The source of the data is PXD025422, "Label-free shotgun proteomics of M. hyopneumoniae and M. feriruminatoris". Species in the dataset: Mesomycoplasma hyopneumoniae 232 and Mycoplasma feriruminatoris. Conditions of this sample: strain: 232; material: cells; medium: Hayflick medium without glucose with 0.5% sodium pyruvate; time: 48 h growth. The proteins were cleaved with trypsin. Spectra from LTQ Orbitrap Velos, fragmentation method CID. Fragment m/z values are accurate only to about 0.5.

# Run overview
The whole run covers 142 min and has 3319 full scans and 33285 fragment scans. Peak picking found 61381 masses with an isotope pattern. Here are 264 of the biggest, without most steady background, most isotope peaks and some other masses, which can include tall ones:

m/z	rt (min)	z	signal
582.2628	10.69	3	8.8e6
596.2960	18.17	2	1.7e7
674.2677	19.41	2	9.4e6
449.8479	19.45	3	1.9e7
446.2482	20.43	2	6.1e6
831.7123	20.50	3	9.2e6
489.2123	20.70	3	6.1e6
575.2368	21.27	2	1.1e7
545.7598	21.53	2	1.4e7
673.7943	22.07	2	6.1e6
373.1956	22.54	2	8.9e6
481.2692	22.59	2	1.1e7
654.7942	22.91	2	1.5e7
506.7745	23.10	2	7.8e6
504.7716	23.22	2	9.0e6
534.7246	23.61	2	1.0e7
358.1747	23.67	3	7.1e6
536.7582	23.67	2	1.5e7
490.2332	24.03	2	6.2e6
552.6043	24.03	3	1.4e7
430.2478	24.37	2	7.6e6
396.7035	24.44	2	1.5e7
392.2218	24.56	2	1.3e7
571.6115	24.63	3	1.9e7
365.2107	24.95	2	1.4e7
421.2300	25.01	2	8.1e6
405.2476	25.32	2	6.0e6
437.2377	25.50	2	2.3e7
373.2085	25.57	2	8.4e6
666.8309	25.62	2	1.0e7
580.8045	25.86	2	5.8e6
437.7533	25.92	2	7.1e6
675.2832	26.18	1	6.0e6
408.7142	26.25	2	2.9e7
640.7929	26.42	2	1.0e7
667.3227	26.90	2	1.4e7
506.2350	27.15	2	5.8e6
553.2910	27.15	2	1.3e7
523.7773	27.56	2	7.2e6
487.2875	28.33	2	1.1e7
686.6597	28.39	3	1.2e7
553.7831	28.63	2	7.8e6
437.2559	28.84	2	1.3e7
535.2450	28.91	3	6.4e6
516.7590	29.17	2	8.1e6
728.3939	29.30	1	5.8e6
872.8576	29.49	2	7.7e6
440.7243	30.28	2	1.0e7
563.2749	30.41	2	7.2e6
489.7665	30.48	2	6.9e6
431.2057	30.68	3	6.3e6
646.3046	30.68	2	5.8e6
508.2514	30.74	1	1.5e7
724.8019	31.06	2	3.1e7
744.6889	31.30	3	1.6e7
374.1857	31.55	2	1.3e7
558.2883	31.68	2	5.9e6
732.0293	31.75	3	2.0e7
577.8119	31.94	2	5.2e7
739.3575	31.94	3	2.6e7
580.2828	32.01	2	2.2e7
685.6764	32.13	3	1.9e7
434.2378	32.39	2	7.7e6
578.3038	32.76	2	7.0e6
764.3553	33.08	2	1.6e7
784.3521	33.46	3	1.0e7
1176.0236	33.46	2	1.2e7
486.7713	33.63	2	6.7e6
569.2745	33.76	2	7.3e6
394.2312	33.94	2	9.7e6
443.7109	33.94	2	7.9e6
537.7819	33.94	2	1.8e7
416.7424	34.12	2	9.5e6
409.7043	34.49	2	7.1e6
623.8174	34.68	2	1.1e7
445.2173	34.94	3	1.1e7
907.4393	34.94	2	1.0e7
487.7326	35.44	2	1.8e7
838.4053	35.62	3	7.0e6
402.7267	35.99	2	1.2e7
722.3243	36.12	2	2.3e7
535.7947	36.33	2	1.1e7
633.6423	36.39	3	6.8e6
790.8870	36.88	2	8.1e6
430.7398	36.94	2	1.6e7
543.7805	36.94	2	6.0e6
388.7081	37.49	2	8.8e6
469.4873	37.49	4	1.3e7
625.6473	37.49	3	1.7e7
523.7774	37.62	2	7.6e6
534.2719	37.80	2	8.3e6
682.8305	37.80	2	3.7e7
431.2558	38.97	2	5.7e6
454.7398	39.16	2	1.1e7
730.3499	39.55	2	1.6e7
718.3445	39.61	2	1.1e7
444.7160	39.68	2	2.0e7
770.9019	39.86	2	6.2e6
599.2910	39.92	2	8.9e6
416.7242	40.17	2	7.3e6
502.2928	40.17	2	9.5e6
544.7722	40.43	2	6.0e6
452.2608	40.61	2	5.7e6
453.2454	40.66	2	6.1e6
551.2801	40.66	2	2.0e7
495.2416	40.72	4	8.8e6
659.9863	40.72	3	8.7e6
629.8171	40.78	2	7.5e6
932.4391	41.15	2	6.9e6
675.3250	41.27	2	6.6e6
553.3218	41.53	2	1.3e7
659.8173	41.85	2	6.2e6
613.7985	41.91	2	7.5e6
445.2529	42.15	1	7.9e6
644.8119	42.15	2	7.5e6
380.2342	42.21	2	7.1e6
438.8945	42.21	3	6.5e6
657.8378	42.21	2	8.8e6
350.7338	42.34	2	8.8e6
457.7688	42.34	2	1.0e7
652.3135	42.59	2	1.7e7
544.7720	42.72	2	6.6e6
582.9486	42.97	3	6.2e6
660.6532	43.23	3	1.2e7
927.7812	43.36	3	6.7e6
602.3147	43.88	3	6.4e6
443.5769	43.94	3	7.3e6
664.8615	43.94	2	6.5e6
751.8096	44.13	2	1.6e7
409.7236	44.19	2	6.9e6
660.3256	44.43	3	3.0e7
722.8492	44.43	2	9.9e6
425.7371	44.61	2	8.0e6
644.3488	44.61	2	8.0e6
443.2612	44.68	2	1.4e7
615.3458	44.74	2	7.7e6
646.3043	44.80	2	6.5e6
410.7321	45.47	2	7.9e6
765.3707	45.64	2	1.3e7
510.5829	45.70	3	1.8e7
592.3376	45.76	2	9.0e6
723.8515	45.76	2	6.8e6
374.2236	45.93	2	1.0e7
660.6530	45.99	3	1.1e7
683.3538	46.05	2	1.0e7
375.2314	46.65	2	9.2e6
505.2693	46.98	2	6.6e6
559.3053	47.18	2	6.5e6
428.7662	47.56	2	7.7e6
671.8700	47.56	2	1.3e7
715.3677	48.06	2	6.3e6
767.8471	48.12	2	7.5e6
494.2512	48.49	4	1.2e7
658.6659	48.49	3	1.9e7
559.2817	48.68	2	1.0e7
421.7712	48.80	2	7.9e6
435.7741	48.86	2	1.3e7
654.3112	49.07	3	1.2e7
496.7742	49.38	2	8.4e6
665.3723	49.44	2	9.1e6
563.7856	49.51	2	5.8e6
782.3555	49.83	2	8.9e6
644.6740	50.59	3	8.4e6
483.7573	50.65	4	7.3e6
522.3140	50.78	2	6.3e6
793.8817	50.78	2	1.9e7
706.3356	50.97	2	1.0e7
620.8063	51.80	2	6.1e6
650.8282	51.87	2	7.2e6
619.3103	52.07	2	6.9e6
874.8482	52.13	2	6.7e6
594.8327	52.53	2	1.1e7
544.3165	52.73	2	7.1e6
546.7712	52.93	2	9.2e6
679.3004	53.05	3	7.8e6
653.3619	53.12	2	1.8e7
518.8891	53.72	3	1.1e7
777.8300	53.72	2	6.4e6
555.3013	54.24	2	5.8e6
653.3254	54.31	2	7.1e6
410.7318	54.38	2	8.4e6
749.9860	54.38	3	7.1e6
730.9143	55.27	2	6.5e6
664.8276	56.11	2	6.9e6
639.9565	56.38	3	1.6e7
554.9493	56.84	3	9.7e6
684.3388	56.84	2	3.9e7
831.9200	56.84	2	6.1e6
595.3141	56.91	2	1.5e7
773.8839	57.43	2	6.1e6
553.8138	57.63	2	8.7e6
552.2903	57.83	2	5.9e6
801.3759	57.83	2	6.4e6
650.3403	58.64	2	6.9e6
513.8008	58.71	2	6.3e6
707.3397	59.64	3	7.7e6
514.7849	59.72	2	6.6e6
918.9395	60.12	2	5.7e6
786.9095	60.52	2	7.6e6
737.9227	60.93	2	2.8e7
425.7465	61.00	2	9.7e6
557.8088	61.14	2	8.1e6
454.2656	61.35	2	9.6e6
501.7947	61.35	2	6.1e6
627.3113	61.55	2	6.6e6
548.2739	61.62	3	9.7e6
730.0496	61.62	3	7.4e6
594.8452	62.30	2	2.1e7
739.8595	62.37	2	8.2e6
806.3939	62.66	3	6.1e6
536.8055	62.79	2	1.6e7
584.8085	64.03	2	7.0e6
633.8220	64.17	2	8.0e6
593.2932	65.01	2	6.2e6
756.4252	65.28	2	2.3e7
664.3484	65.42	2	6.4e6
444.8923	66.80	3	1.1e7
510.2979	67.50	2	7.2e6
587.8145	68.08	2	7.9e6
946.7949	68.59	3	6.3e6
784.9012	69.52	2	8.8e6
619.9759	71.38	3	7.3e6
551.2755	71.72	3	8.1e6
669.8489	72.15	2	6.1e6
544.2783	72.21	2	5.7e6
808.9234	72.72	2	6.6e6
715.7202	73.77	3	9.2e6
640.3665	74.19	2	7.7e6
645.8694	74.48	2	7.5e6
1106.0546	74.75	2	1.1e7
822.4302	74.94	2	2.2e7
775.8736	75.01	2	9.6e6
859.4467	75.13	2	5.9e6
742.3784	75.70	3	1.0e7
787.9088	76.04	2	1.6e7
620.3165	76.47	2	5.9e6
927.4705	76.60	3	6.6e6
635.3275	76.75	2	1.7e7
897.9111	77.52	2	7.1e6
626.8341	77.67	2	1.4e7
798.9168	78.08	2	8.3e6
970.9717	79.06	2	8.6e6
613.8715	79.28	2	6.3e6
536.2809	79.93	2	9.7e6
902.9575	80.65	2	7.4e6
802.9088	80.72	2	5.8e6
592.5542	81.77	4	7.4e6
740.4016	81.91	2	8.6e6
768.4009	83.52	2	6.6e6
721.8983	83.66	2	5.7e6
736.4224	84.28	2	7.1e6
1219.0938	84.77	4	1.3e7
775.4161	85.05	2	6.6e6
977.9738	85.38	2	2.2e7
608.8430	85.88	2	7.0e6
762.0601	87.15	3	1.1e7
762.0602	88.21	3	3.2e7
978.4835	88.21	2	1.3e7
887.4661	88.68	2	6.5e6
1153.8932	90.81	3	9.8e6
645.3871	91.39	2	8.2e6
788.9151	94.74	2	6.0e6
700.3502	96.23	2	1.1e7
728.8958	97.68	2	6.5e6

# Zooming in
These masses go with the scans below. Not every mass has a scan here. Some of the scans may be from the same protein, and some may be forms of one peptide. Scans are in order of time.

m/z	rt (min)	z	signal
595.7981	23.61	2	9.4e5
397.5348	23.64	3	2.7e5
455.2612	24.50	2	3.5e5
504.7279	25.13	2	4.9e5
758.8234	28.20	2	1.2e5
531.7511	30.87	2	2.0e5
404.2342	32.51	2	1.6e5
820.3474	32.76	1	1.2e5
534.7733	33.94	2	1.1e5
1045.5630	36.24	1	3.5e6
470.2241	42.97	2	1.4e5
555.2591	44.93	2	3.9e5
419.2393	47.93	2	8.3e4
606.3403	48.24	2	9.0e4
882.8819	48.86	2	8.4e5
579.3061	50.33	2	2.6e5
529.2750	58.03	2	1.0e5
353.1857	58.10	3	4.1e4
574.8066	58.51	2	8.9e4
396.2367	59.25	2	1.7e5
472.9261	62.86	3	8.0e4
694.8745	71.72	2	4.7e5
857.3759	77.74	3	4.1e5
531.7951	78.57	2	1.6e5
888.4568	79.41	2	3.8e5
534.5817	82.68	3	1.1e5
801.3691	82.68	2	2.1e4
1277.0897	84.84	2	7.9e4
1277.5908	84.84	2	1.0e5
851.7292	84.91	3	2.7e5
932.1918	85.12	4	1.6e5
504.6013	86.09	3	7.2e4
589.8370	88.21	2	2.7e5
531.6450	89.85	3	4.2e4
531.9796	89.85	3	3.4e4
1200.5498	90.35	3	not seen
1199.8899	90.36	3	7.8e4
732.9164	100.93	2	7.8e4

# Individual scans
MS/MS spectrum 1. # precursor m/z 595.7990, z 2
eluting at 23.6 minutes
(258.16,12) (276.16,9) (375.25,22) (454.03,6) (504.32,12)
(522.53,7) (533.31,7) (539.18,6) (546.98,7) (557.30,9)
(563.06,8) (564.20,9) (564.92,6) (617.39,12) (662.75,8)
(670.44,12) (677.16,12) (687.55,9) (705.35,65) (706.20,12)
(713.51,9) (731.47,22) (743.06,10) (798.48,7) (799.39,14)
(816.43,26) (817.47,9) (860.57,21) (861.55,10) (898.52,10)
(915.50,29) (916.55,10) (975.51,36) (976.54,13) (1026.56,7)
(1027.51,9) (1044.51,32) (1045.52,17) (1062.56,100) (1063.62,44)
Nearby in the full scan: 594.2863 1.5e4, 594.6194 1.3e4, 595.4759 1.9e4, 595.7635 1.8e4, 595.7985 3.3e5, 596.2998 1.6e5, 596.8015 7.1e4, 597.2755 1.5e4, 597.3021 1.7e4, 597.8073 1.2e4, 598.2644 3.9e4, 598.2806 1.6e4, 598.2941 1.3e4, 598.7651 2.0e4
Explained peaks: 276.16: y2, 375.25: y3, 504.32: y4, 617.39: y5, 731.47: y6, 860.57: y7, 975.51: y8, 1062.56: y9, 816.43: b7, 915.50: b8, 1044.51: b9, 258.16: y2-H2O, 713.51: y6-H2O, 557.30: b5-NH3, 670.44: b6-NH3, 798.48: b7-H2O, 799.39: b7-NH3, 898.52: b8-NH3, 1026.56: b9-H2O, 1027.51: b9-NH3, 817.47: b7 iso1, 861.55: y7 iso1, 916.55: b8 iso1, 976.54: y8 iso1, 1063.62: y9 iso1
Likeliest peptide: KSDENLEVEK
Confidence in the match: very strong

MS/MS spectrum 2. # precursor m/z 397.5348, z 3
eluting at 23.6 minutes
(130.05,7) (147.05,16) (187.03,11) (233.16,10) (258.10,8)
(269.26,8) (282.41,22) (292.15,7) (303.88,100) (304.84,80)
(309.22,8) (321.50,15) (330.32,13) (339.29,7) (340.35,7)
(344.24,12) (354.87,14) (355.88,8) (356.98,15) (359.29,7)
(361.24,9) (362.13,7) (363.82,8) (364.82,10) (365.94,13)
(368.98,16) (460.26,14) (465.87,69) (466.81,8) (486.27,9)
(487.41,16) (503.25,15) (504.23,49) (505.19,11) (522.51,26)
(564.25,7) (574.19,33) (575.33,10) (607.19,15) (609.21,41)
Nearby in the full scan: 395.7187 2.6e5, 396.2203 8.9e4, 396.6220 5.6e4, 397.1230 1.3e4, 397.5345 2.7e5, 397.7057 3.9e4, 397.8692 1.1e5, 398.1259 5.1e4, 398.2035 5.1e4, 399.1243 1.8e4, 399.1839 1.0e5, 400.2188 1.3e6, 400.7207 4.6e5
Explained peaks: 147.05: y1, 504.23: y4, 309.22: y5²⁺, 460.26: b4, 574.19: b5, 344.24: b6²⁺, 130.05: y1-NH3, 258.10: y2-H2O, 486.27: y4-H2O, 505.19: y4 iso1, 575.33: b5 iso1
Likeliest peptide: KSDENLEVEK
Confidence in the match: strong

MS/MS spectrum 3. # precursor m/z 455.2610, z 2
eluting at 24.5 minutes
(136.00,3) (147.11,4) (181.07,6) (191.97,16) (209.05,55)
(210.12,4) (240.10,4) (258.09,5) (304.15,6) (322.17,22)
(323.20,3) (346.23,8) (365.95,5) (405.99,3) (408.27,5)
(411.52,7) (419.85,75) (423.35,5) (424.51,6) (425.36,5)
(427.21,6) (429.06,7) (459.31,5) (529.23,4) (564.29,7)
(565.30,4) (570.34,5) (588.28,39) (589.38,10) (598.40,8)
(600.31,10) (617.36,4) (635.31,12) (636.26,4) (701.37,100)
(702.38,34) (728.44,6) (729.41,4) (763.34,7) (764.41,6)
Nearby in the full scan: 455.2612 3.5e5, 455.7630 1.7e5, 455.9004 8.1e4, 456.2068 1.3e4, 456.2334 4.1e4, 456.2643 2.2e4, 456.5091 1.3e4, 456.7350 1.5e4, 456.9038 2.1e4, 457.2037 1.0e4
Explained peaks: 147.11: y1, 346.23: y3, 459.31: y4, 588.28: y5, 701.37: y6, 419.85: y7²⁺, 209.05: b2, 322.17: b3, 564.29: b5, 635.31: b6, 763.34: b7, 258.09: y2-NH3, 570.34: y5-H2O, 191.97: b2-NH3, 304.15: b3-H2O, 617.36: b6-H2O, 181.07: a2, 589.38: y5 iso1, 636.26: b6 iso1, 702.38: y6 iso1
Likeliest peptide: AHLEIAQK
Confidence in the match: very strong

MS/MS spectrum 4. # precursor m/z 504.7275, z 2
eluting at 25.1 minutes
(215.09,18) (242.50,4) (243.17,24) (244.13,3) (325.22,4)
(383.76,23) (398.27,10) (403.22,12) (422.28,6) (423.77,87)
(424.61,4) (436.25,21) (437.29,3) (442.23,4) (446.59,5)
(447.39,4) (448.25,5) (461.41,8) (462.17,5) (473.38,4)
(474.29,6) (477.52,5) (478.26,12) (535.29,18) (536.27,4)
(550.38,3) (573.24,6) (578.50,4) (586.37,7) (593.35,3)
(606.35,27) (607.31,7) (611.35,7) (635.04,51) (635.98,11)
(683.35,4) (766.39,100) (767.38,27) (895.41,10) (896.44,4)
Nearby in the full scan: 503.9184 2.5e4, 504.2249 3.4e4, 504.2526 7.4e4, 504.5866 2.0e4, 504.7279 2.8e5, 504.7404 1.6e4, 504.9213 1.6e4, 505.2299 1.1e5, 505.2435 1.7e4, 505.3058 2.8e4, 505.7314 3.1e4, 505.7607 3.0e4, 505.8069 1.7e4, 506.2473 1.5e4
Explained peaks: 436.25: y3, 535.29: y4, 606.35: y5, 766.39: y6, 383.76: y6²⁺, 895.41: y7, 448.25: y7²⁺, 243.17: b2, 403.22: b3, 474.29: b4, 573.24: b5, 215.09: a2, 437.29: y3 iso1, 536.27: y4 iso1, 607.31: y5 iso1, 767.38: y6 iso1, 896.44: y7 iso1
Likeliest peptide: IEC[Carbamidomethyl]AVC[Carbamidomethyl]EK
Confidence in the match: very strong

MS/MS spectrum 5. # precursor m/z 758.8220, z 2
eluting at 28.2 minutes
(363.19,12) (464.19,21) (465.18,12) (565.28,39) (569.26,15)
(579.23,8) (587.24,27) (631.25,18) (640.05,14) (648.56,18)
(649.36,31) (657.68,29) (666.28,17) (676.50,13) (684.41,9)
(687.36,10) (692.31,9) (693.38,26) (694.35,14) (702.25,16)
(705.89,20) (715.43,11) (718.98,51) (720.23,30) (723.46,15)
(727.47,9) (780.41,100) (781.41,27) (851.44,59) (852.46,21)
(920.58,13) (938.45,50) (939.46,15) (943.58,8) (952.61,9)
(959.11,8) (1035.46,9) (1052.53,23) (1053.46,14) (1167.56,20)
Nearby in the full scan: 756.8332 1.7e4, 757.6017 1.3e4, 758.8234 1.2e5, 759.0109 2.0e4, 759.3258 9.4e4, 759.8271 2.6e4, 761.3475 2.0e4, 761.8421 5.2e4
Explained peaks: 363.19: y3, 464.19: y4, 565.28: y5, 693.38: y6, 780.41: y7, 851.44: y8, 938.45: y9, 1052.53: y10, 1167.56: y11, 715.43: y13²⁺, 465.18: b4, 579.23: b5, 666.28: b6, 1035.46: b10-H2O or y10-NH3, 694.35: y6 iso1, 781.41: y7 iso1, 852.46: y8 iso1, 939.46: y9 iso1
Likeliest peptide: SDFDNSASQTTSEK
Confidence in the match: very strong

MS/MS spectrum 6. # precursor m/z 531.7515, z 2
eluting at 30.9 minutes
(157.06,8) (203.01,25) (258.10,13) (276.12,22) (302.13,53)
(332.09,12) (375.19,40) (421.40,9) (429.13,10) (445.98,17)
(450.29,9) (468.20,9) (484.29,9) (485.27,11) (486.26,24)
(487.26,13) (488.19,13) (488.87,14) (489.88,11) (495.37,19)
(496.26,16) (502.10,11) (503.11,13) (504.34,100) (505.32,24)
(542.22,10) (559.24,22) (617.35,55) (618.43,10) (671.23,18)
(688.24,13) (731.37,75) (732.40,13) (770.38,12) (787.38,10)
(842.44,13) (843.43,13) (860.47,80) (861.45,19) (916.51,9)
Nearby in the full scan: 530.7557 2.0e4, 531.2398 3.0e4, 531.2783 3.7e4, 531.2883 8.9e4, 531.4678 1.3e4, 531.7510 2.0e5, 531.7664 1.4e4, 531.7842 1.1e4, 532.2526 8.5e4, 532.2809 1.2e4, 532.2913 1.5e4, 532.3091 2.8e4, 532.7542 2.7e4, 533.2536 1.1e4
Relative to scan 2, this peptide measures about 128.09 Da lighter. Shared peaks include that scan's y4. Moved by the same mass: scan 2's b4 to 332.09 (b3 here), b5 to 445.98 (b4 here).
Explained peaks: 276.12: y2, 375.19: y3, 504.34: y4, 617.35: y5, 731.37: y6, 860.47: y7, 488.19: y8²⁺, 203.01: b2, 332.09: b3, 445.98: b4, 559.24: b5, 688.24: b6, 787.38: b7, 916.51: b8, 258.10: y2-H2O, 486.26: y4-H2O, 842.44: y7-H2O, 843.43: y7-NH3, 429.13: b4-NH3, 542.22: b5-NH3, 671.23: b6-NH3, 770.38: b7-NH3, 505.32: y4 iso1, 618.43: y5 iso1, 732.40: y6 iso1, 861.45: y7 iso1
Likeliest peptide: SDENLEVEK
Confidence in the match: very strong

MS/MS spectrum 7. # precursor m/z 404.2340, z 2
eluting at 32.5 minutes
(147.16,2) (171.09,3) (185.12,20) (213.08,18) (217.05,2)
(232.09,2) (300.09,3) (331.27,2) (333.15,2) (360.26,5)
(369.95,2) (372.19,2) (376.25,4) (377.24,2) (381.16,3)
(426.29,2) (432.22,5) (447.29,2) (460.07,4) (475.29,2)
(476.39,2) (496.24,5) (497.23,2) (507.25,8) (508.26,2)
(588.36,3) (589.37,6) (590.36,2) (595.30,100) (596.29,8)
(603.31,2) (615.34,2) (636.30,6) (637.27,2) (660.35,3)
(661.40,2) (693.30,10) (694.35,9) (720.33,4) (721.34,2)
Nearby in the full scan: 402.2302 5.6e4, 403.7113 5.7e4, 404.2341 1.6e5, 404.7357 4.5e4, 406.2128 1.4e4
Explained peaks: 333.15: y3, 432.22: y4, 595.30: y5, 694.35: y6, 213.08: b2, 376.25: b3, 475.29: b4, 185.12: a2, 596.29: y5 iso1
Likeliest peptide: IVYVADK
Confidence in the match: very strong

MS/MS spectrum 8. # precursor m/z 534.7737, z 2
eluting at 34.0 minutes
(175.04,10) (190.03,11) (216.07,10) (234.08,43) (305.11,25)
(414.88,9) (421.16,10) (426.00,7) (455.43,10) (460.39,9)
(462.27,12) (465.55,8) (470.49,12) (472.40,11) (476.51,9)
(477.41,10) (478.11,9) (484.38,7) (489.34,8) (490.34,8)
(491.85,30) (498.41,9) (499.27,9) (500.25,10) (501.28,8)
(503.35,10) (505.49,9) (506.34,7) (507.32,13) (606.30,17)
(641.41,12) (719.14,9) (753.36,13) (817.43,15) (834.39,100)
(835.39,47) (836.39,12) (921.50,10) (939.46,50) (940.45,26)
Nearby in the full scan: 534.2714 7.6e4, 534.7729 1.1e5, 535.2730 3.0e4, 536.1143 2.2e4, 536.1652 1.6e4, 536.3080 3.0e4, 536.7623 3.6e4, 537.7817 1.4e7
Explained peaks: 234.08: y2, 753.36: y7, 939.46: y9, 470.49: y9²⁺, 834.39: b8, 921.50: b9, 817.43: b8-NH3, 462.27: y4 or b4, 606.30: y6 or b6, 835.39: b8 iso1, 940.45: y9 iso1
Likeliest peptide: KGEFSGLDSK picked at isotope +1
Confidence in the match: very strong

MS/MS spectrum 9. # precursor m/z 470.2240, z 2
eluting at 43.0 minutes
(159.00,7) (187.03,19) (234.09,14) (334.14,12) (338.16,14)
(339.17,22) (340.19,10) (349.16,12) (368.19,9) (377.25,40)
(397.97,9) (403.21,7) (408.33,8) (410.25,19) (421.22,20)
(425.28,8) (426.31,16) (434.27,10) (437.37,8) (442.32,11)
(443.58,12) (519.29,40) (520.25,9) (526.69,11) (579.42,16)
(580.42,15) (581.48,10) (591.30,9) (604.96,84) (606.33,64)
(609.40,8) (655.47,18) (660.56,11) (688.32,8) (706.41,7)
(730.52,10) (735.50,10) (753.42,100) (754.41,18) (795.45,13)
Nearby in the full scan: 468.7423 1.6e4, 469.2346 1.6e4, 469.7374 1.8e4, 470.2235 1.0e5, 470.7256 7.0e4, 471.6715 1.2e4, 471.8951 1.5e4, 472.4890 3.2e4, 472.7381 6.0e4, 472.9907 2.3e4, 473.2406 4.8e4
Explained peaks: 234.09: y2, 349.16: y3, 519.29: y5, 606.33: y6, 753.42: y7, 377.25: y7²⁺, 187.03: b2, 334.14: b3, 421.22: b4, 591.30: b6, 706.41: b7, 403.21: b4-H2O, 688.32: b7-H2O, 159.00: a2, 520.25: y5 iso1, 754.41: y7 iso1
Likeliest peptide: GEFSGLDSK
Confidence in the match: very strong

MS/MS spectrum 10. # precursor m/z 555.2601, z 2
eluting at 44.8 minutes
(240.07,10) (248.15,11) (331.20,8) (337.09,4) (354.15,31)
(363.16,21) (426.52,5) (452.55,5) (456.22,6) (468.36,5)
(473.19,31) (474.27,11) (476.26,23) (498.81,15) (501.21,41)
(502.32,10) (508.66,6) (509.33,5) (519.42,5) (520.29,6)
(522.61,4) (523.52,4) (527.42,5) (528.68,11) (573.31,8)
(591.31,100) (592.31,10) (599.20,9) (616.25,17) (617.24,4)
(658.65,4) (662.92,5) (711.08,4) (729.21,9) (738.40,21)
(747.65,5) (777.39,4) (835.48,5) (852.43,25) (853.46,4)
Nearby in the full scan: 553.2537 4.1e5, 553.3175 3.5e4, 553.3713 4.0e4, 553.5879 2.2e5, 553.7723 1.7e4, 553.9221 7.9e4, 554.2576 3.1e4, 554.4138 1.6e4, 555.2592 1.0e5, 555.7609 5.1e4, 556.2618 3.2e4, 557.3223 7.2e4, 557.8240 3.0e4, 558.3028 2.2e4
Explained peaks: 248.15: y2, 363.16: y3, 476.26: y4, 591.31: y5, 738.40: y6, 852.43: y7, 573.31: y5-H2O, 835.48: y7-NH3, 240.07: b2-H2O, 354.15: b3-H2O, 501.21: b4-H2O, 616.25: b5-H2O, 502.32: b4-H2O iso1, 592.31: y5 iso1, 853.46: y7 iso1
Likeliest peptide: EQNFDLDTK
Confidence in the match: very strong

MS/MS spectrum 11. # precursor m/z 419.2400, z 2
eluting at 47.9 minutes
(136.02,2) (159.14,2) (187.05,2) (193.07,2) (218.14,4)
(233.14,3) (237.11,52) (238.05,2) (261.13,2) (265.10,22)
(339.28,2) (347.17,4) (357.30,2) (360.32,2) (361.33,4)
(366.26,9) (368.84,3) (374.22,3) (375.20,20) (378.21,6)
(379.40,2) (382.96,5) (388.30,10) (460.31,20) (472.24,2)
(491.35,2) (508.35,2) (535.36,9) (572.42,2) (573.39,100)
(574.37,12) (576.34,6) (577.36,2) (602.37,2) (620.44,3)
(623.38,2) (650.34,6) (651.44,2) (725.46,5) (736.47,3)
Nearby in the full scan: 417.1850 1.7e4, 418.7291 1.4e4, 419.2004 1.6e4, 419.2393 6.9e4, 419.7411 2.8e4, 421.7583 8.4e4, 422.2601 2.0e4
Explained peaks: 218.14: y2, 347.17: y3, 460.31: y4, 573.39: y5, 736.47: y6, 368.84: y6²⁺, 265.10: b2, 378.21: b3, 491.35: b4, 620.44: b5, 602.37: b5-H2O, 237.11: a2, 379.40: b3 iso1, 574.37: y5 iso1
Likeliest peptide: TYLLEAK
Confidence in the match: very strong

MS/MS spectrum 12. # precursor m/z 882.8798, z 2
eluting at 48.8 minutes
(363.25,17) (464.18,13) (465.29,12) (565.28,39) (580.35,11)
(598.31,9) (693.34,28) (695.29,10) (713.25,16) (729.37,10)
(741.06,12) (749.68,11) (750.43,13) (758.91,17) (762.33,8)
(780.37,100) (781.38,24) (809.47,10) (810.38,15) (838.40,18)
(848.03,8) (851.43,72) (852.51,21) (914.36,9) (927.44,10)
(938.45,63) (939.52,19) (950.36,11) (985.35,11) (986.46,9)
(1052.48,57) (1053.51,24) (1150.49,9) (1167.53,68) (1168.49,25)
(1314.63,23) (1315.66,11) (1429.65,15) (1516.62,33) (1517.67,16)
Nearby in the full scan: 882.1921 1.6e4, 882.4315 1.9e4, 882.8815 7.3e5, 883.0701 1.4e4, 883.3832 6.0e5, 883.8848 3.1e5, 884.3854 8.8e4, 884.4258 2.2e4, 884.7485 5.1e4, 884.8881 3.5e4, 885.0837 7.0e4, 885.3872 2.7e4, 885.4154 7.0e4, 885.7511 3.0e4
Against scan 5, this peptide measures about 248.12 Da heavier. Recurring here: that scan's y4, y5, y6, y7, y8, y9, y10 and y11. Shifted by that mass: scan 5's b4 to 713.25 (b6 here), b6 to 914.36 (b8 here).
Explained peaks: 363.25: y3, 464.18: y4, 565.28: y5, 693.34: y6, 780.37: y7, 851.43: y8, 938.45: y9, 1052.48: y10, 1167.53: y11, 1314.63: y12, 1429.65: y13, 1516.62: y14, 758.91: y14²⁺, 598.31: b5, 713.25: b6, 914.36: b8, 985.35: b9, 762.33: y7-H2O, 1150.49: y11-NH3, 580.35: b5-H2O, 695.29: b6-H2O, 810.38: b7-NH3, 781.38: y7 iso1, 852.51: y8 iso1, 939.52: y9 iso1, 1053.51: y10 iso1, 1168.49: y11 iso1, 1315.66: y12 iso1, 1517.67: y14 iso1
Likeliest peptide: TFSDFDNSASQTTSEK
Confidence in the match: very strong

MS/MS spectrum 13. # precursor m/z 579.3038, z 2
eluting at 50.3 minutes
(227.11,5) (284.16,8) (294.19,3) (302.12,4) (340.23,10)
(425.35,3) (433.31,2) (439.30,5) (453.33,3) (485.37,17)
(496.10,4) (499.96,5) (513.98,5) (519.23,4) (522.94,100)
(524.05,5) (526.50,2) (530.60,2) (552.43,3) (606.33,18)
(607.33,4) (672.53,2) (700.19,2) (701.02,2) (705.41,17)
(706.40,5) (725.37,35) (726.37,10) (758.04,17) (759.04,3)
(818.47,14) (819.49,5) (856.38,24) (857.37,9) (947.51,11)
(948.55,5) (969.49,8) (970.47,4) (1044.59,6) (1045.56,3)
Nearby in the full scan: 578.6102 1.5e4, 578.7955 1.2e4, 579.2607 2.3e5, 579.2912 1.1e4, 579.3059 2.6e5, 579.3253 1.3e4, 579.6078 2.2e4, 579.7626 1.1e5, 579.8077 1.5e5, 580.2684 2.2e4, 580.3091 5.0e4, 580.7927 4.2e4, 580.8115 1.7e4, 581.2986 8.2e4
Explained peaks: 519.23: y4, 606.33: y5, 705.41: y6, 818.47: y7, 947.51: y8, 1044.59: y9, 522.94: y9²⁺, 340.23: b3, 453.33: b4, 552.43: b5, 425.35: a4, 607.33: y5 iso1, 706.40: y6 iso1, 819.49: y7 iso1, 948.55: y8 iso1, 1045.56: y9 iso1
Likeliest peptide: IPELVSENEK
Confidence in the match: very strong

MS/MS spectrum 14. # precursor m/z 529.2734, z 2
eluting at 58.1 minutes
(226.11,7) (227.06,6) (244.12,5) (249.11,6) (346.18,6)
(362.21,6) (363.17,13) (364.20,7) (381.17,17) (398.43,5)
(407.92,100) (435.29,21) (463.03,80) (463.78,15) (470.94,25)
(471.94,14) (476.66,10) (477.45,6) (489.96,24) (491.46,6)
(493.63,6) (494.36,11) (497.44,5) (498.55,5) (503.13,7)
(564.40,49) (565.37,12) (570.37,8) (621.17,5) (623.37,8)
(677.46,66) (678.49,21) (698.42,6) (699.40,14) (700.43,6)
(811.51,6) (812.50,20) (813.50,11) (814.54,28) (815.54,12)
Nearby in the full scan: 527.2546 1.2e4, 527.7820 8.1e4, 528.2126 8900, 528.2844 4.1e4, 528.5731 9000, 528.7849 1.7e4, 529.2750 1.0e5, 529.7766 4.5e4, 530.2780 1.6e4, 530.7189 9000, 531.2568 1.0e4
Explained peaks: 435.29: y3, 564.40: y4, 677.46: y5, 814.54: y6, 407.92: y6²⁺, 244.12: b2, 381.17: b3, 494.36: b4, 623.37: b5, 463.03: y7-H2O²⁺, 226.11: b2-H2O, 363.17: b3-H2O, 565.37: y4 iso1, 678.49: y5 iso1, 815.54: y6 iso1
Likeliest peptide: DQHLEFLR
Confidence in the match: very strong

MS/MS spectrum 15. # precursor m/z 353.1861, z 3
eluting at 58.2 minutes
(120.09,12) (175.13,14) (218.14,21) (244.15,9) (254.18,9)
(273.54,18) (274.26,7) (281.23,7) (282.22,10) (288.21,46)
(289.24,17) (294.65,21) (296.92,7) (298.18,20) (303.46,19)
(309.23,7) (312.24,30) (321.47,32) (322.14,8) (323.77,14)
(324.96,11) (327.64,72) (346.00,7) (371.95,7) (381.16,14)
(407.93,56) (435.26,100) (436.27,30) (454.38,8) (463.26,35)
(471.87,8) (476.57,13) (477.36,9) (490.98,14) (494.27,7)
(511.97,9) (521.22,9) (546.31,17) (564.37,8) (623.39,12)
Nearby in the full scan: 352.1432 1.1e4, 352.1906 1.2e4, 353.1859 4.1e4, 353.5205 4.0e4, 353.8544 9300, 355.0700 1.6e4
Same neutral mass as scan 14, in a different charge state and at about the same time. The peaks in common include that scan's b2, b3, b4, b5, y3, y4 and y6²⁺.
Explained peaks: 175.13: y1, 288.21: y2, 435.26: y3, 218.14: y3²⁺, 564.37: y4, 407.93: y6²⁺, 471.87: y7²⁺, 244.15: b2, 381.16: b3, 494.27: b4, 623.39: b5, 312.24: b5²⁺, 546.31: y4-H2O, 120.09: F immonium, 436.27: y3 iso1
Likeliest peptide: DQHLEFLR
Confidence in the match: very strong

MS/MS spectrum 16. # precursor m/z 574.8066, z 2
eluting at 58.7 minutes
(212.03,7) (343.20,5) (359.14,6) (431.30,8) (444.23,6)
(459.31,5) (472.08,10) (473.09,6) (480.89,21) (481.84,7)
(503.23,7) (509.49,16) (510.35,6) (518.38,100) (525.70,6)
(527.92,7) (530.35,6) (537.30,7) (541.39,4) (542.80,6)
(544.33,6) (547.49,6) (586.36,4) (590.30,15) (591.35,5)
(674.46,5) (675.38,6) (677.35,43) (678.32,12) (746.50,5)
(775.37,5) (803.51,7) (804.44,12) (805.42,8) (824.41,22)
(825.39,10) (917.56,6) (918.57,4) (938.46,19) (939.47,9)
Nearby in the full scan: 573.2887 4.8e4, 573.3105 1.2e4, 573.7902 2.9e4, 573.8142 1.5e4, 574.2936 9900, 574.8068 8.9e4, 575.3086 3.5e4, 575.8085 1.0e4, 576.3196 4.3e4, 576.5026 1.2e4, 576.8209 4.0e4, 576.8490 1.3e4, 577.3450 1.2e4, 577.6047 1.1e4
Explained peaks: 503.23: y4, 590.30: y5, 677.35: y6, 824.41: y7, 938.46: y8, 518.38: y9²⁺, 472.08: b4, 509.49: y9-H2O²⁺, 541.39: b5-H2O, 444.23: a4, 591.35: y5 iso1, 678.32: y6 iso1, 825.39: y7 iso1, 939.47: y8 iso1
Likeliest peptide: LPNFSSSQIR
Confidence in the match: very strong

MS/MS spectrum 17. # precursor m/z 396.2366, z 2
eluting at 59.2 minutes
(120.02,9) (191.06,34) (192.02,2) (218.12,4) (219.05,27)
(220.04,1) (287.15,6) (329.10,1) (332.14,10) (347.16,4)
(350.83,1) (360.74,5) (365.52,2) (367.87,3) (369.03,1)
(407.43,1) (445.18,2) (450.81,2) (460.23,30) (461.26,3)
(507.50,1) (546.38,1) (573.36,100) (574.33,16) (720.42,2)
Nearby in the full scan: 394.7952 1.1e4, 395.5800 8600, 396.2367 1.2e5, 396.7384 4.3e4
Explained peaks: 218.12: y2, 347.16: y3, 460.23: y4, 573.36: y5, 287.15: y5²⁺, 720.42: y6, 360.74: y6²⁺, 219.05: b2, 332.14: b3, 445.18: b4, 574.33: b5, 191.06: a2, 120.02: F immonium, 461.26: y4 iso1
Likeliest peptide: AFLLEAK
Confidence in the match: very strong

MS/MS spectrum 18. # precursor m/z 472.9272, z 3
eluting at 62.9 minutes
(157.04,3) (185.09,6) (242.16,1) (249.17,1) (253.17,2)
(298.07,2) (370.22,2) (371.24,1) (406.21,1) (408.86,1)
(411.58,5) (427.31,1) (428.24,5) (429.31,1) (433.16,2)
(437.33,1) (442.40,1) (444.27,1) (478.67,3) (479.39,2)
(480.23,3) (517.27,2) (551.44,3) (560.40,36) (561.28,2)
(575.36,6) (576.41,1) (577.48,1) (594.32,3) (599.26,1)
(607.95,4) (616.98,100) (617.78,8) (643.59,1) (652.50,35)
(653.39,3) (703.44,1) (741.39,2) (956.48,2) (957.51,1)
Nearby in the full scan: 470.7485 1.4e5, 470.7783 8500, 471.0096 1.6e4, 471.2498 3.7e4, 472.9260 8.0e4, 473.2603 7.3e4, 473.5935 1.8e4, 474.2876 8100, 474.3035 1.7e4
Explained peaks: 480.23: y4, 594.32: y5, 741.39: y6, 956.48: y9, 478.67: y9²⁺, 560.40: y10²⁺, 616.98: y11²⁺, 411.58: y11³⁺, 652.50: y12²⁺, 185.09: b2, 575.36: b6, 551.44: y10-H2O²⁺, 607.95: y11-H2O²⁺, 157.04: a2, 957.51: y9 iso1
Likeliest peptide: IAIYGGTFNPVHK
Confidence in the match: very strong

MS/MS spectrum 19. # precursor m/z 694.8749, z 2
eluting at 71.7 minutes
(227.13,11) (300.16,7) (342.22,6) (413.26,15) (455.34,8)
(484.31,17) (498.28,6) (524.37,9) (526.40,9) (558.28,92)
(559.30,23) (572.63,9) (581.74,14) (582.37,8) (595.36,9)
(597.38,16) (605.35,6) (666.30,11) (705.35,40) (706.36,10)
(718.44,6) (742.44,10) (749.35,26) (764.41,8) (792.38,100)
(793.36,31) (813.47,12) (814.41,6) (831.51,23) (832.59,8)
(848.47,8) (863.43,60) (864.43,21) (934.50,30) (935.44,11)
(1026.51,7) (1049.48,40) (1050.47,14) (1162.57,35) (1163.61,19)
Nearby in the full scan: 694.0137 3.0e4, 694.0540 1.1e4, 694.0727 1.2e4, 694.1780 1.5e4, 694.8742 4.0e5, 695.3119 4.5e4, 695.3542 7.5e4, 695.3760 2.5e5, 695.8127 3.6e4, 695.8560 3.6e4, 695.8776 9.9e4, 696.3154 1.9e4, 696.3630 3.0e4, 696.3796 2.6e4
Explained peaks: 558.28: y5, 705.35: y6, 792.38: y7, 863.43: y8, 934.50: y9, 1049.48: y10, 1162.57: y11, 581.74: y11²⁺, 227.13: b2, 455.34: b4, 526.40: b5, 597.38: b6, 831.51: b8, 666.30: b7-H2O, 813.47: b8-H2O, 498.28: a5, 559.30: y5 iso1, 706.36: y6 iso1, 793.36: y7 iso1, 814.41: b8-H2O iso1, 832.59: b8 iso1, 864.43: y8 iso1, 935.44: y9 iso1, 1050.47: y10 iso1, 1163.61: y11 iso1
Likeliest peptide: ILLDAASFPQEGK
Confidence in the match: very strong

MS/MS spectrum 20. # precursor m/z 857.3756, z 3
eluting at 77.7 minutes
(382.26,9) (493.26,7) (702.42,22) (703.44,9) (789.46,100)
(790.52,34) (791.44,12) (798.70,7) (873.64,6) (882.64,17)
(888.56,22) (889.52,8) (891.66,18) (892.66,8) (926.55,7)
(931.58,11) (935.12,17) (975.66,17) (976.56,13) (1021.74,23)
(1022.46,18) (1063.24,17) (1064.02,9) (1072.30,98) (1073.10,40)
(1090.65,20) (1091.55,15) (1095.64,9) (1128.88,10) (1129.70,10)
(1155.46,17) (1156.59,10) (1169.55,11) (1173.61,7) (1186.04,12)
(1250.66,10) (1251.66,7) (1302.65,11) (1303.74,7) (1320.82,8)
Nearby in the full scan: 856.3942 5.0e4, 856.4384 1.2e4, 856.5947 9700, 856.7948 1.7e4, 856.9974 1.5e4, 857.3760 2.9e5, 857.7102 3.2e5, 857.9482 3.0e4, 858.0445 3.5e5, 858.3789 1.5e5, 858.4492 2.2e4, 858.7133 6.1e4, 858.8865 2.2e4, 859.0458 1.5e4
Explained peaks: 702.42: y6, 789.46: y7, 888.56: y8, 975.66: y9, 1090.65: y10, 1250.66: y11, 1021.74: y17²⁺, 1072.30: y18²⁺, 1128.88: y19²⁺, 1173.61: b10, 1320.82: b11, 891.66: b15²⁺, 935.12: b16²⁺, 1095.64: b19²⁺, 1063.24: y18-H2O²⁺, 1302.65: b11-H2O, 882.64: b15-H2O²⁺, 703.44: y6 iso1, 790.52: y7 iso1, 889.52: y8 iso1, 976.56: y9 iso1, 1091.55: y10 iso1, 1251.66: y11 iso1, 1303.74: b11-H2O iso1
Likeliest peptide: EANITYQHSEFC[Carbamidomethyl]DSVSSFSSFK
Confidence in the match: very strong

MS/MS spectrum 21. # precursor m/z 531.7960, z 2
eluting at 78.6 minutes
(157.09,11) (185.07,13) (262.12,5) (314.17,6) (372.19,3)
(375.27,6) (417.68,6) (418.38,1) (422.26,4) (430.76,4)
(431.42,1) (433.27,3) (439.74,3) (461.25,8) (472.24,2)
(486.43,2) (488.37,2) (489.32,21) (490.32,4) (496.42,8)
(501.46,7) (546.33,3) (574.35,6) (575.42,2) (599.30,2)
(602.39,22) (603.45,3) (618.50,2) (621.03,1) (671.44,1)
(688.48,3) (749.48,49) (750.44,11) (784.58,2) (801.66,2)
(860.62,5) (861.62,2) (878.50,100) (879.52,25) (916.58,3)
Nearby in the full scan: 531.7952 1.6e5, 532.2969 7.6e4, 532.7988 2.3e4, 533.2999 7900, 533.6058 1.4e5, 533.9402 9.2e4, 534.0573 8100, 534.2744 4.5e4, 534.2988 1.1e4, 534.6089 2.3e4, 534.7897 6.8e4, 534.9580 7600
Explained peaks: 262.12: y2, 375.27: y3, 489.32: y4, 602.39: y5, 749.48: y6, 878.50: y7, 439.74: y7²⁺, 496.42: y8²⁺, 185.07: b2, 314.17: b3, 461.25: b4, 574.35: b5, 688.48: b6, 916.58: b8, 472.24: y4-NH3, 860.62: y7-H2O, 430.76: y7-H2O²⁺, 671.44: b6-NH3, 784.58: b7-NH3, 157.09: a2, 433.27: a4, 546.33: a5, 490.32: y4 iso1, 575.42: b5 iso1, 603.45: y5 iso1, 750.44: y6 iso1, 861.62: y7-H2O iso1, 879.52: y7 iso1
Likeliest peptide: AIEFLNLDK
Confidence in the match: very strong

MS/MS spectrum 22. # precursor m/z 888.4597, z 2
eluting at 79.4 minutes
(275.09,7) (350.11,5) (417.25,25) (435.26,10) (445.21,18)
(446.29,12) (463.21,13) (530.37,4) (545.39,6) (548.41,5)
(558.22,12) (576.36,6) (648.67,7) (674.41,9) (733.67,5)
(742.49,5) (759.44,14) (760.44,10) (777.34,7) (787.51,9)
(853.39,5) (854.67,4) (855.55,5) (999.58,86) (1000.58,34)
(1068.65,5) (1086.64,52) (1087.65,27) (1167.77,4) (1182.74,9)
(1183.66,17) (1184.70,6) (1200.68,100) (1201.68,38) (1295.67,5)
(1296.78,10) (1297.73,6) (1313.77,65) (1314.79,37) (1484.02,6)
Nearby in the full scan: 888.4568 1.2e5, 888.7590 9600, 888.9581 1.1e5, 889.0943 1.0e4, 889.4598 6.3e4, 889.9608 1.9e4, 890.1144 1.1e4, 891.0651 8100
Explained peaks: 446.29: y4, 545.39: y5, 674.41: y6, 787.51: y7, 999.58: y9, 1086.64: y10, 1200.68: y11, 1313.77: y12, 742.49: y14²⁺, 350.11: b3, 463.21: b4, 576.36: b5, 777.34: b7, 1068.65: y10-H2O, 1182.74: y11-H2O, 1183.66: y11-NH3, 1295.67: y12-H2O, 1296.78: y12-NH3, 733.67: y14-H2O²⁺, 275.09: b2-H2O, 445.21: b4-H2O, 558.22: b5-H2O, 759.44: b7-H2O, 435.26: a4, 548.41: a5, 1000.58: y9 iso1, 1087.65: y10 iso1, 1184.70: y11-NH3 iso1, 1201.68: y11 iso1, 1297.73: y12-NH3 iso1, 1314.79: y12 iso1
Likeliest peptide: EYGIINSPDLEVAVEK
Confidence in the match: very strong

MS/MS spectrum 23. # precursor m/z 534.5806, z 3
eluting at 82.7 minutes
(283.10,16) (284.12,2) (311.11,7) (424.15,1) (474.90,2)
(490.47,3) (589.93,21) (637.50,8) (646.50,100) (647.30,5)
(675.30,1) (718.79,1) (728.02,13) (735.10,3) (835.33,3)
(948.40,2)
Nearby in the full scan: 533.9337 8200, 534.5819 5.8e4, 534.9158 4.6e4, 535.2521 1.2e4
Explained peaks: 675.30: y5, 835.33: y6, 948.40: y7, 474.90: y7²⁺, 589.93: y9²⁺, 646.50: y10²⁺, 728.02: y11²⁺, 311.11: b2, 424.15: b3, 637.50: y10-H2O²⁺, 283.10: a2
Likeliest peptide: FYLTEIC[Carbamidomethyl]DEFHK
Confidence in the match: very strong

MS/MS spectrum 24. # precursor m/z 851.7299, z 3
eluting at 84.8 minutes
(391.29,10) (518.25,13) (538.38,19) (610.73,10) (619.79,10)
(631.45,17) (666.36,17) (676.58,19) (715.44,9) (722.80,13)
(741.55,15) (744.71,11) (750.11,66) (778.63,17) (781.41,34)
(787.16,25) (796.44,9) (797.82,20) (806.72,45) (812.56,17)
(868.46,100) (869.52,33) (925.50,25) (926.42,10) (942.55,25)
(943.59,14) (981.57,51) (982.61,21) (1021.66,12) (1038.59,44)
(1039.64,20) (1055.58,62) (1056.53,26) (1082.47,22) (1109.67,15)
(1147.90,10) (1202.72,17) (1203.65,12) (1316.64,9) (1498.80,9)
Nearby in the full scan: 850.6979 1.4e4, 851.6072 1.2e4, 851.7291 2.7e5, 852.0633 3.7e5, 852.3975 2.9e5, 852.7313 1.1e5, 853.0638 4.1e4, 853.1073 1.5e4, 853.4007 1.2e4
Explained peaks: 391.29: y3, 538.38: y4, 666.36: y5, 781.41: y6, 868.46: y7, 981.57: y8, 1109.67: y9, 619.79: y10²⁺, 676.58: y11²⁺, 1498.80: y12, 750.11: y12²⁺, 806.72: y13²⁺, 715.44: b6, 942.55: b8, 1055.58: b9, 1202.72: b10, 1316.64: b11, 722.80: b12²⁺, 787.16: b13²⁺, 1082.47: b18²⁺, 925.50: b8-NH3, 1038.59: b9-NH3, 869.52: y7 iso1, 926.42: b8-NH3 iso1, 943.59: b8 iso1, 982.61: y8 iso1, 1039.64: b9-NH3 iso1, 1056.53: b9 iso1, 1203.65: b10 iso1
Likeliest peptide: LENQDDNLIFNQQISDQFDEK
Confidence in the match: very strong

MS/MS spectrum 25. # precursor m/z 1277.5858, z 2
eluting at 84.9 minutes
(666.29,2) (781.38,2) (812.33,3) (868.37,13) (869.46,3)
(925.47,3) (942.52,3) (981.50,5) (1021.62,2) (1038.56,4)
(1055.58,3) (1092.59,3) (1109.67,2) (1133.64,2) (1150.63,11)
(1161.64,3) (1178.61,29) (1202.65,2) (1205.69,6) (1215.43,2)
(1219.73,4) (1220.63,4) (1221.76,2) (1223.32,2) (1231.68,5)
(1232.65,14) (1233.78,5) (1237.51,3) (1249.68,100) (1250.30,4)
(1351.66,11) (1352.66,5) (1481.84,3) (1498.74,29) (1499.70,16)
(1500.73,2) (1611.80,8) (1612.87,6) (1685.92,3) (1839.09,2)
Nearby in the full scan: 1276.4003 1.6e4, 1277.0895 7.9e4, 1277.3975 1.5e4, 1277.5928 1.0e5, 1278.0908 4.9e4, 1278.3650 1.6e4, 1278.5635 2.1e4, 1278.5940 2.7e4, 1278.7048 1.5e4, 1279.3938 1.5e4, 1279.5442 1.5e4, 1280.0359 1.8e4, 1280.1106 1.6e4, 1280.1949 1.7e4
Explained peaks: 666.29: y5, 781.38: y6, 868.37: y7, 981.50: y8, 1109.67: y9, 1237.51: y10, 1351.66: y11, 1498.74: y12, 1611.80: y13, 942.52: b8, 1055.58: b9, 1202.65: b10, 1685.92: b14, 1092.59: y9-NH3, 1219.73: y10-H2O, 1481.84: y12-NH3, 812.33: b7-NH3, 925.47: b8-NH3, 1038.56: b9-NH3, 869.46: y7 iso1, 1352.66: y11 iso1, 1499.70: y12 iso1, 1612.87: y13 iso1
Likeliest peptide: LENQDDNLIFNQQISDQFDEK picked at isotope +1
Confidence in the match: strong

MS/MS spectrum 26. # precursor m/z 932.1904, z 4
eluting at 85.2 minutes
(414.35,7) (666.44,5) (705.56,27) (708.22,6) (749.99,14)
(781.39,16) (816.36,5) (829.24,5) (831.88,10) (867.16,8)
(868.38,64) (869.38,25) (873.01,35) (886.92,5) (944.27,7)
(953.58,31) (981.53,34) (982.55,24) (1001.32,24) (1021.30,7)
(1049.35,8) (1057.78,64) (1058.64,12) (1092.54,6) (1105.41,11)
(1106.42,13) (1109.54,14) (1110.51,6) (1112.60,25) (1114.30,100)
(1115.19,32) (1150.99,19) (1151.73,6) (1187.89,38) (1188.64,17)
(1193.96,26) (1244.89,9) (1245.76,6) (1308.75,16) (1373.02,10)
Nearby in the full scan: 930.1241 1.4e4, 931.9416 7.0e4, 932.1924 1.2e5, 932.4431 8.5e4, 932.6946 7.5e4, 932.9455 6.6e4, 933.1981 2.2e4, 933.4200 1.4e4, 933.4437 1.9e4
Explained peaks: 666.44: y5, 781.39: y6, 868.38: y7, 981.53: y8, 1109.54: y9, 749.99: y12²⁺, 816.36: b7, 708.22: b12²⁺, 886.92: b15²⁺, 944.27: b16²⁺, 1001.32: b17²⁺, 1114.30: b19²⁺, 1187.89: b20²⁺, 1244.89: b21²⁺, 873.01: b22³⁺, 1373.02: b23²⁺, 953.58: b24³⁺, 1112.60: b28³⁺, 1150.99: b29³⁺, 1092.54: y9-NH3, 1105.41: b19-H2O²⁺, 1057.78: b18²⁺ or b27-H2O³⁺, 1193.96: b30³⁺ or y30-H2O³⁺, 869.38: y7 iso1, 982.55: y8 iso1, 1110.51: y9 iso1
Likeliest peptide: KSDENLEVEKLEN[Deamidated]QDDNLIFNQQISDQFDEK
Confidence in the match: weak
Lower-ranked matches: KSDEN[Deamidated]LEVEKLENQDDNLIFNQQISDQFDEK [very weak]; KSDENLEVEKLENQ[Deamidated]DDNLIFNQQISDQFDEK [very weak]; KSDENLEVEKLENQDDN[Deamidated]LIFNQQISDQFDEK [very weak]

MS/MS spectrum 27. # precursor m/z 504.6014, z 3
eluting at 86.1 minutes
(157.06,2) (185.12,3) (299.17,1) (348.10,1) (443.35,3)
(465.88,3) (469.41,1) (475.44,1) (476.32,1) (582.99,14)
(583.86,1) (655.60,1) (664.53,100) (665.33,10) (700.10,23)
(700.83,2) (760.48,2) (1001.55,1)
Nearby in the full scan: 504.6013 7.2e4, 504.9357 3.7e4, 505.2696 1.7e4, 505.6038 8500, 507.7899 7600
Explained peaks: 476.32: y4, 760.48: y6, 465.88: y8²⁺, 1001.55: y9, 582.99: y10²⁺, 664.53: y11²⁺, 443.35: y11³⁺, 700.10: y12²⁺, 185.12: b2
Likeliest peptide: LAYYAGLFHDLTK
Confidence in the match: very strong

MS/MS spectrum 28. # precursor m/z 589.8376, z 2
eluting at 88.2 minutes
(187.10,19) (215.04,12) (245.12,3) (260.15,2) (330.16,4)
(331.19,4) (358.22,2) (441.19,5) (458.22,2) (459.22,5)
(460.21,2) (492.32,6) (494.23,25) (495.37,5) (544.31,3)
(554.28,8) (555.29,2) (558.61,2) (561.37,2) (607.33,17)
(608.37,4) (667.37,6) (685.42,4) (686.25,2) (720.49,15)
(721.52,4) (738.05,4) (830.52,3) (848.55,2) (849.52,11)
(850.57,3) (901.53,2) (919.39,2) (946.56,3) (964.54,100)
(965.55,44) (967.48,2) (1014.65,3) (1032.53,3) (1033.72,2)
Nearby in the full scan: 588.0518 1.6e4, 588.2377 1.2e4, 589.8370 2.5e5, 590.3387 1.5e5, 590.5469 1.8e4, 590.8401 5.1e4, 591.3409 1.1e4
Explained peaks: 260.15: y2, 331.19: y3, 494.23: y4, 607.33: y5, 720.49: y6, 849.52: y7, 964.54: y8, 215.04: b2, 330.16: b3, 459.22: b4, 685.42: b6, 919.39: b8, 1032.53: b9, 946.56: y8-H2O, 441.19: b4-H2O, 554.28: b5-H2O, 667.37: b6-H2O, 830.52: b7-H2O, 1014.65: b9-H2O, 187.10: a2, 544.31: a5, 460.21: b4 iso1, 495.37: y4 iso1, 608.37: y5 iso1, 686.25: b6 iso1, 721.52: y6 iso1, 850.57: y7 iso1, 965.55: y8 iso1, 1033.72: b9 iso1
Likeliest peptide: TIDEILYAIK
Confidence in the match: very strong

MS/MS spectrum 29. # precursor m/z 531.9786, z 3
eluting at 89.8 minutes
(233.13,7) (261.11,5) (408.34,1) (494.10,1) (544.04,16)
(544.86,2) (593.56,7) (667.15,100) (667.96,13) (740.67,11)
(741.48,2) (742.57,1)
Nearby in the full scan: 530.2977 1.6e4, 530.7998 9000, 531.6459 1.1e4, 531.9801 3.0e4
Explained peaks: 544.04: y9²⁺, 593.56: y10²⁺, 667.15: y11²⁺, 740.67: y12²⁺, 261.11: b2, 408.34: b3, 233.13: a2
Likeliest peptide: LFFVPNYINPLKK picked at isotope +1
Confidence in the match: strong

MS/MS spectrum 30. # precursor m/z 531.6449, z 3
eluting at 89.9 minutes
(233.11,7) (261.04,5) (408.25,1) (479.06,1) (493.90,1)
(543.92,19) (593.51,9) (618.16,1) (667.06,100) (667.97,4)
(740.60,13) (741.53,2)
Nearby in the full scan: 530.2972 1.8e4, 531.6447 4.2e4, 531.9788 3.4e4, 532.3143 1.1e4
Explained peaks: 543.92: y9²⁺, 593.51: y10²⁺, 667.06: y11²⁺, 740.60: y12²⁺, 261.04: b2, 408.25: b3, 233.11: a2
Likeliest peptide: LFFVPNYINPLKK
Confidence in the match: strong

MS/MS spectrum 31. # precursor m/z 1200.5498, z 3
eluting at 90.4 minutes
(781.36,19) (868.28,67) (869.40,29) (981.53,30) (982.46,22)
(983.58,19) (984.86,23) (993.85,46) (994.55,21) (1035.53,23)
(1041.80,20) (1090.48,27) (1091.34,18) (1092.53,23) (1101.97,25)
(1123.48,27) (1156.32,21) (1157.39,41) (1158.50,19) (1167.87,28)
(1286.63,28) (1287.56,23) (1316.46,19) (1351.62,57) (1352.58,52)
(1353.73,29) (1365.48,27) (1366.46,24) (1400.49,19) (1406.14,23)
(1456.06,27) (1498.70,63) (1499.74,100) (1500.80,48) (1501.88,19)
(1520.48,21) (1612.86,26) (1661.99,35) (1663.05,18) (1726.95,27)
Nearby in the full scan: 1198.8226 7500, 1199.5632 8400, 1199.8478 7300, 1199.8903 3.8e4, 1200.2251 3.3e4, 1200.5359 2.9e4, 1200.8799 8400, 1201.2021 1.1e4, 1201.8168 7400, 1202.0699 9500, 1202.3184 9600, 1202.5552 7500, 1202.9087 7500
Explained peaks: 781.36: y6, 868.28: y7, 981.53: y8, 1499.74: y12, 1612.86: y13, 1035.53: y17²⁺, 1406.14: y23²⁺, 1456.06: y24²⁺, 1520.48: y25²⁺, 1157.39: b10, 1286.63: b11, 993.85: b17²⁺, 1123.48: b19²⁺, 1365.48: b23²⁺, 1661.99: b28²⁺, 1092.53: y9-NH3, 1090.48: y18-H2O²⁺, 1400.49: b12 or b24-H2O²⁺, 869.40: y7 iso1, 982.46: y8 iso1, 1158.50: b10 iso1, 1287.56: b11 iso1, 1500.80: y12 iso1
Likeliest peptide: SDENLEVEKLENQDDNLIFN[Deamidated]QQISDQFDEK picked at isotope +2
Confidence in the match: weak
Lower-ranked matches: SDENLEVEKLENQDDNLIFNQ[Deamidated]QISDQFDEK picked at isotope +2 [very weak]; SDENLEVEKLENQDDN[Deamidated]LIFNQQISDQFDEK picked at isotope +2 [very weak]; SDENLEVEKLENQDDNLIFNQQ[Deamidated]ISDQFDEK picked at isotope +2 [very weak]

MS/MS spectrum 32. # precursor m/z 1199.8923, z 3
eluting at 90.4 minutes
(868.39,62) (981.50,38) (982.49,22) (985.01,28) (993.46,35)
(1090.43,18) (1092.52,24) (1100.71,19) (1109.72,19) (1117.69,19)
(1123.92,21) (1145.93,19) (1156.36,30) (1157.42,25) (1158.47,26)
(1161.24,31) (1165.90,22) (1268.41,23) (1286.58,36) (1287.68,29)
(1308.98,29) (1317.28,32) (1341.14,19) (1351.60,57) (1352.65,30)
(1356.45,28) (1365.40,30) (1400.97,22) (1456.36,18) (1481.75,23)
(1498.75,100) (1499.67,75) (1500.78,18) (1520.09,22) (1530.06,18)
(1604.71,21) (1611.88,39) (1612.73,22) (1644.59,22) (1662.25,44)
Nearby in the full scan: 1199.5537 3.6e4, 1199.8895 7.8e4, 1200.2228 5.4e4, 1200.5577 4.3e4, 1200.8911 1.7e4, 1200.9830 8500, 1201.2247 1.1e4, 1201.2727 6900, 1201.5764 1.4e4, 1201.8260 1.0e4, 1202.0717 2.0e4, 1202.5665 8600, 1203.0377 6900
Explained peaks: 868.39: y7, 981.50: y8, 1109.72: y9, 1351.60: y11, 1498.75: y12, 1611.88: y13, 1156.36: y19²⁺, 1341.14: y22²⁺, 1520.09: y25²⁺, 1286.58: b11, 993.46: b17²⁺, 1123.92: b19²⁺, 1308.98: b22²⁺, 1365.40: b23²⁺, 1530.06: b26²⁺, 1092.52: y9-NH3, 1481.75: y12-NH3, 1356.45: b23-H2O²⁺, 982.49: y8 iso1, 1287.68: b11 iso1, 1352.65: y11 iso1, 1499.67: y12 iso1, 1612.73: y13 iso1
Likeliest peptide: SDENLEVEKLENQDDNLIFNQQISDQFDEK picked at isotope +1
Confidence in the match: moderate

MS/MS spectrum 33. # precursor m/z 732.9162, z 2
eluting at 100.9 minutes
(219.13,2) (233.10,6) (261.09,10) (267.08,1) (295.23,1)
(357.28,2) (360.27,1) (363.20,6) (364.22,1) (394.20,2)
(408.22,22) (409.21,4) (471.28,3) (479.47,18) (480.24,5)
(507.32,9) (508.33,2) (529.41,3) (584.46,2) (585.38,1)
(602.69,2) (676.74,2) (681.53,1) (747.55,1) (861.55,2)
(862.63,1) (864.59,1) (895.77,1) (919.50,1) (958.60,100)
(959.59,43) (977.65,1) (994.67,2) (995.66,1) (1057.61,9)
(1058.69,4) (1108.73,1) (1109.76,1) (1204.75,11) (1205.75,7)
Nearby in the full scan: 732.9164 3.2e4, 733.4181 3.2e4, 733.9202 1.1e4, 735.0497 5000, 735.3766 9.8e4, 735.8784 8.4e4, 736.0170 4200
Against scan 30, this peptide measures about 128.10 Da lighter. Shared peaks include that scan's b2 and b3. Moved by the same mass, divided by the ion's charge: that scan's y10²⁺ to 529.41 (y9²⁺ here), y12²⁺ to 676.74 (y11²⁺ here).
Explained peaks: 357.28: y3, 471.28: y4, 584.46: y5, 958.60: y8, 1057.61: y9, 529.41: y9²⁺, 1204.75: y10, 676.74: y11²⁺, 261.09: b2, 408.22: b3, 507.32: b4, 994.67: b8, 233.10: a2, 479.47: a4, 409.21: b3 iso1, 508.33: b4 iso1, 959.59: y8 iso1, 995.66: b8 iso1, 1058.69: y9 iso1
Likeliest peptide: LFFVPNYINPLK
Confidence in the match: very strong

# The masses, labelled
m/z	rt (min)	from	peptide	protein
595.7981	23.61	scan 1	KSDENLEVEK	mhp487
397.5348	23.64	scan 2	KSDENLEVEK	mhp487
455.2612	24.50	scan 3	AHLEIAQK	nadD
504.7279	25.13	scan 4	IEC[Carbamidomethyl]AVC[Carbamidomethyl]EK	mhp487
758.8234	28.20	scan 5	SDFDNSASQTTSEK	mhp487
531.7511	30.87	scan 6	SDENLEVEK	mhp487
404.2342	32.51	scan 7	IVYVADK	nadD
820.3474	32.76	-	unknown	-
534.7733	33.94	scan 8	KGEFSGLDSK picked at isotope +1	nadD
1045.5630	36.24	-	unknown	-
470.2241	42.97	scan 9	GEFSGLDSK	nadD
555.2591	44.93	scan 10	EQNFDLDTK	mhp487
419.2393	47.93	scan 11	TYLLEAK	mhp487
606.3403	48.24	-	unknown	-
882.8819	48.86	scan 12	TFSDFDNSASQTTSEK	mhp487
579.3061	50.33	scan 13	IPELVSENEK	mhp487
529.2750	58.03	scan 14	DQHLEFLR	nadD
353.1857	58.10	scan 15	DQHLEFLR	nadD
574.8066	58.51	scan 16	LPNFSSSQIR	nadD
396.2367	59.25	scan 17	AFLLEAK	mhp487
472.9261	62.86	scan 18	IAIYGGTFNPVHK	nadD
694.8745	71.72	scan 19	ILLDAASFPQEGK	mhp487
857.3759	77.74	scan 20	EANITYQHSEFC[Carbamidomethyl]DSVSSFSSFK	mhp487
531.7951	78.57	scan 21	AIEFLNLDK	nadD
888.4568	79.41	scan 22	EYGIINSPDLEVAVEK	mhp487
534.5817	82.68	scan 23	FYLTEIC[Carbamidomethyl]DEFHK	mhp487
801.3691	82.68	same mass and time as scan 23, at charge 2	FYLTEIC[Carbamidomethyl]DEFHK	mhp487
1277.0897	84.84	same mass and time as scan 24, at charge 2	LENQDDNLIFNQQISDQFDEK	mhp487
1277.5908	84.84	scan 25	LENQDDNLIFNQQISDQFDEK picked at isotope +1	mhp487
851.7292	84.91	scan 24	LENQDDNLIFNQQISDQFDEK	mhp487
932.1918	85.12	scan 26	KSDENLEVEKLEN[Deamidated]QDDNLIFNQQISDQFDEK (site uncertain)	mhp487
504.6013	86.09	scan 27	LAYYAGLFHDLTK	nadD
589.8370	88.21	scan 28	TIDEILYAIK	mhp487
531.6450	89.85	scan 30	LFFVPNYINPLKK	nadD
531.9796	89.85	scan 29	LFFVPNYINPLKK picked at isotope +1	nadD
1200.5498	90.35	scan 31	SDENLEVEKLENQDDNLIFN[Deamidated]QQISDQFDEK picked at isotope +2 (uncertain)	mhp487
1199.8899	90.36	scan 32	SDENLEVEKLENQDDNLIFNQQISDQFDEK picked at isotope +1 (uncertain)	mhp487, if the peptide is right
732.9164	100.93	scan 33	LFFVPNYINPLK	nadD

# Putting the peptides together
- Scans 1, 2, 4, 5, 6, 10, 11, 12, 13, 17, 19, 20, 22, 23, 24, 25, 26, 28 and 31: 17 peptides of Uncharacterized protein (mhp487, Q600G8, Mesomycoplasma hyopneumoniae). These scans cover residues 9-20, 92-107, 139-148, 156-163, 192-245, 279-316, 336-342, 353-361 and 671-677 of its 879 residues. Scan 32 may belong here too.
- Scans 3, 7, 8, 9, 14, 15, 16, 18, 21, 27, 29, 30 and 33: 11 peptides of Probable nicotinate-nucleotide adenylyltransferase (nadD, Q600I1, Mesomycoplasma hyopneumoniae). These scans cover residues 6-48, 155-174, 223-235, 240-247 and 301-307 of its 361 residues.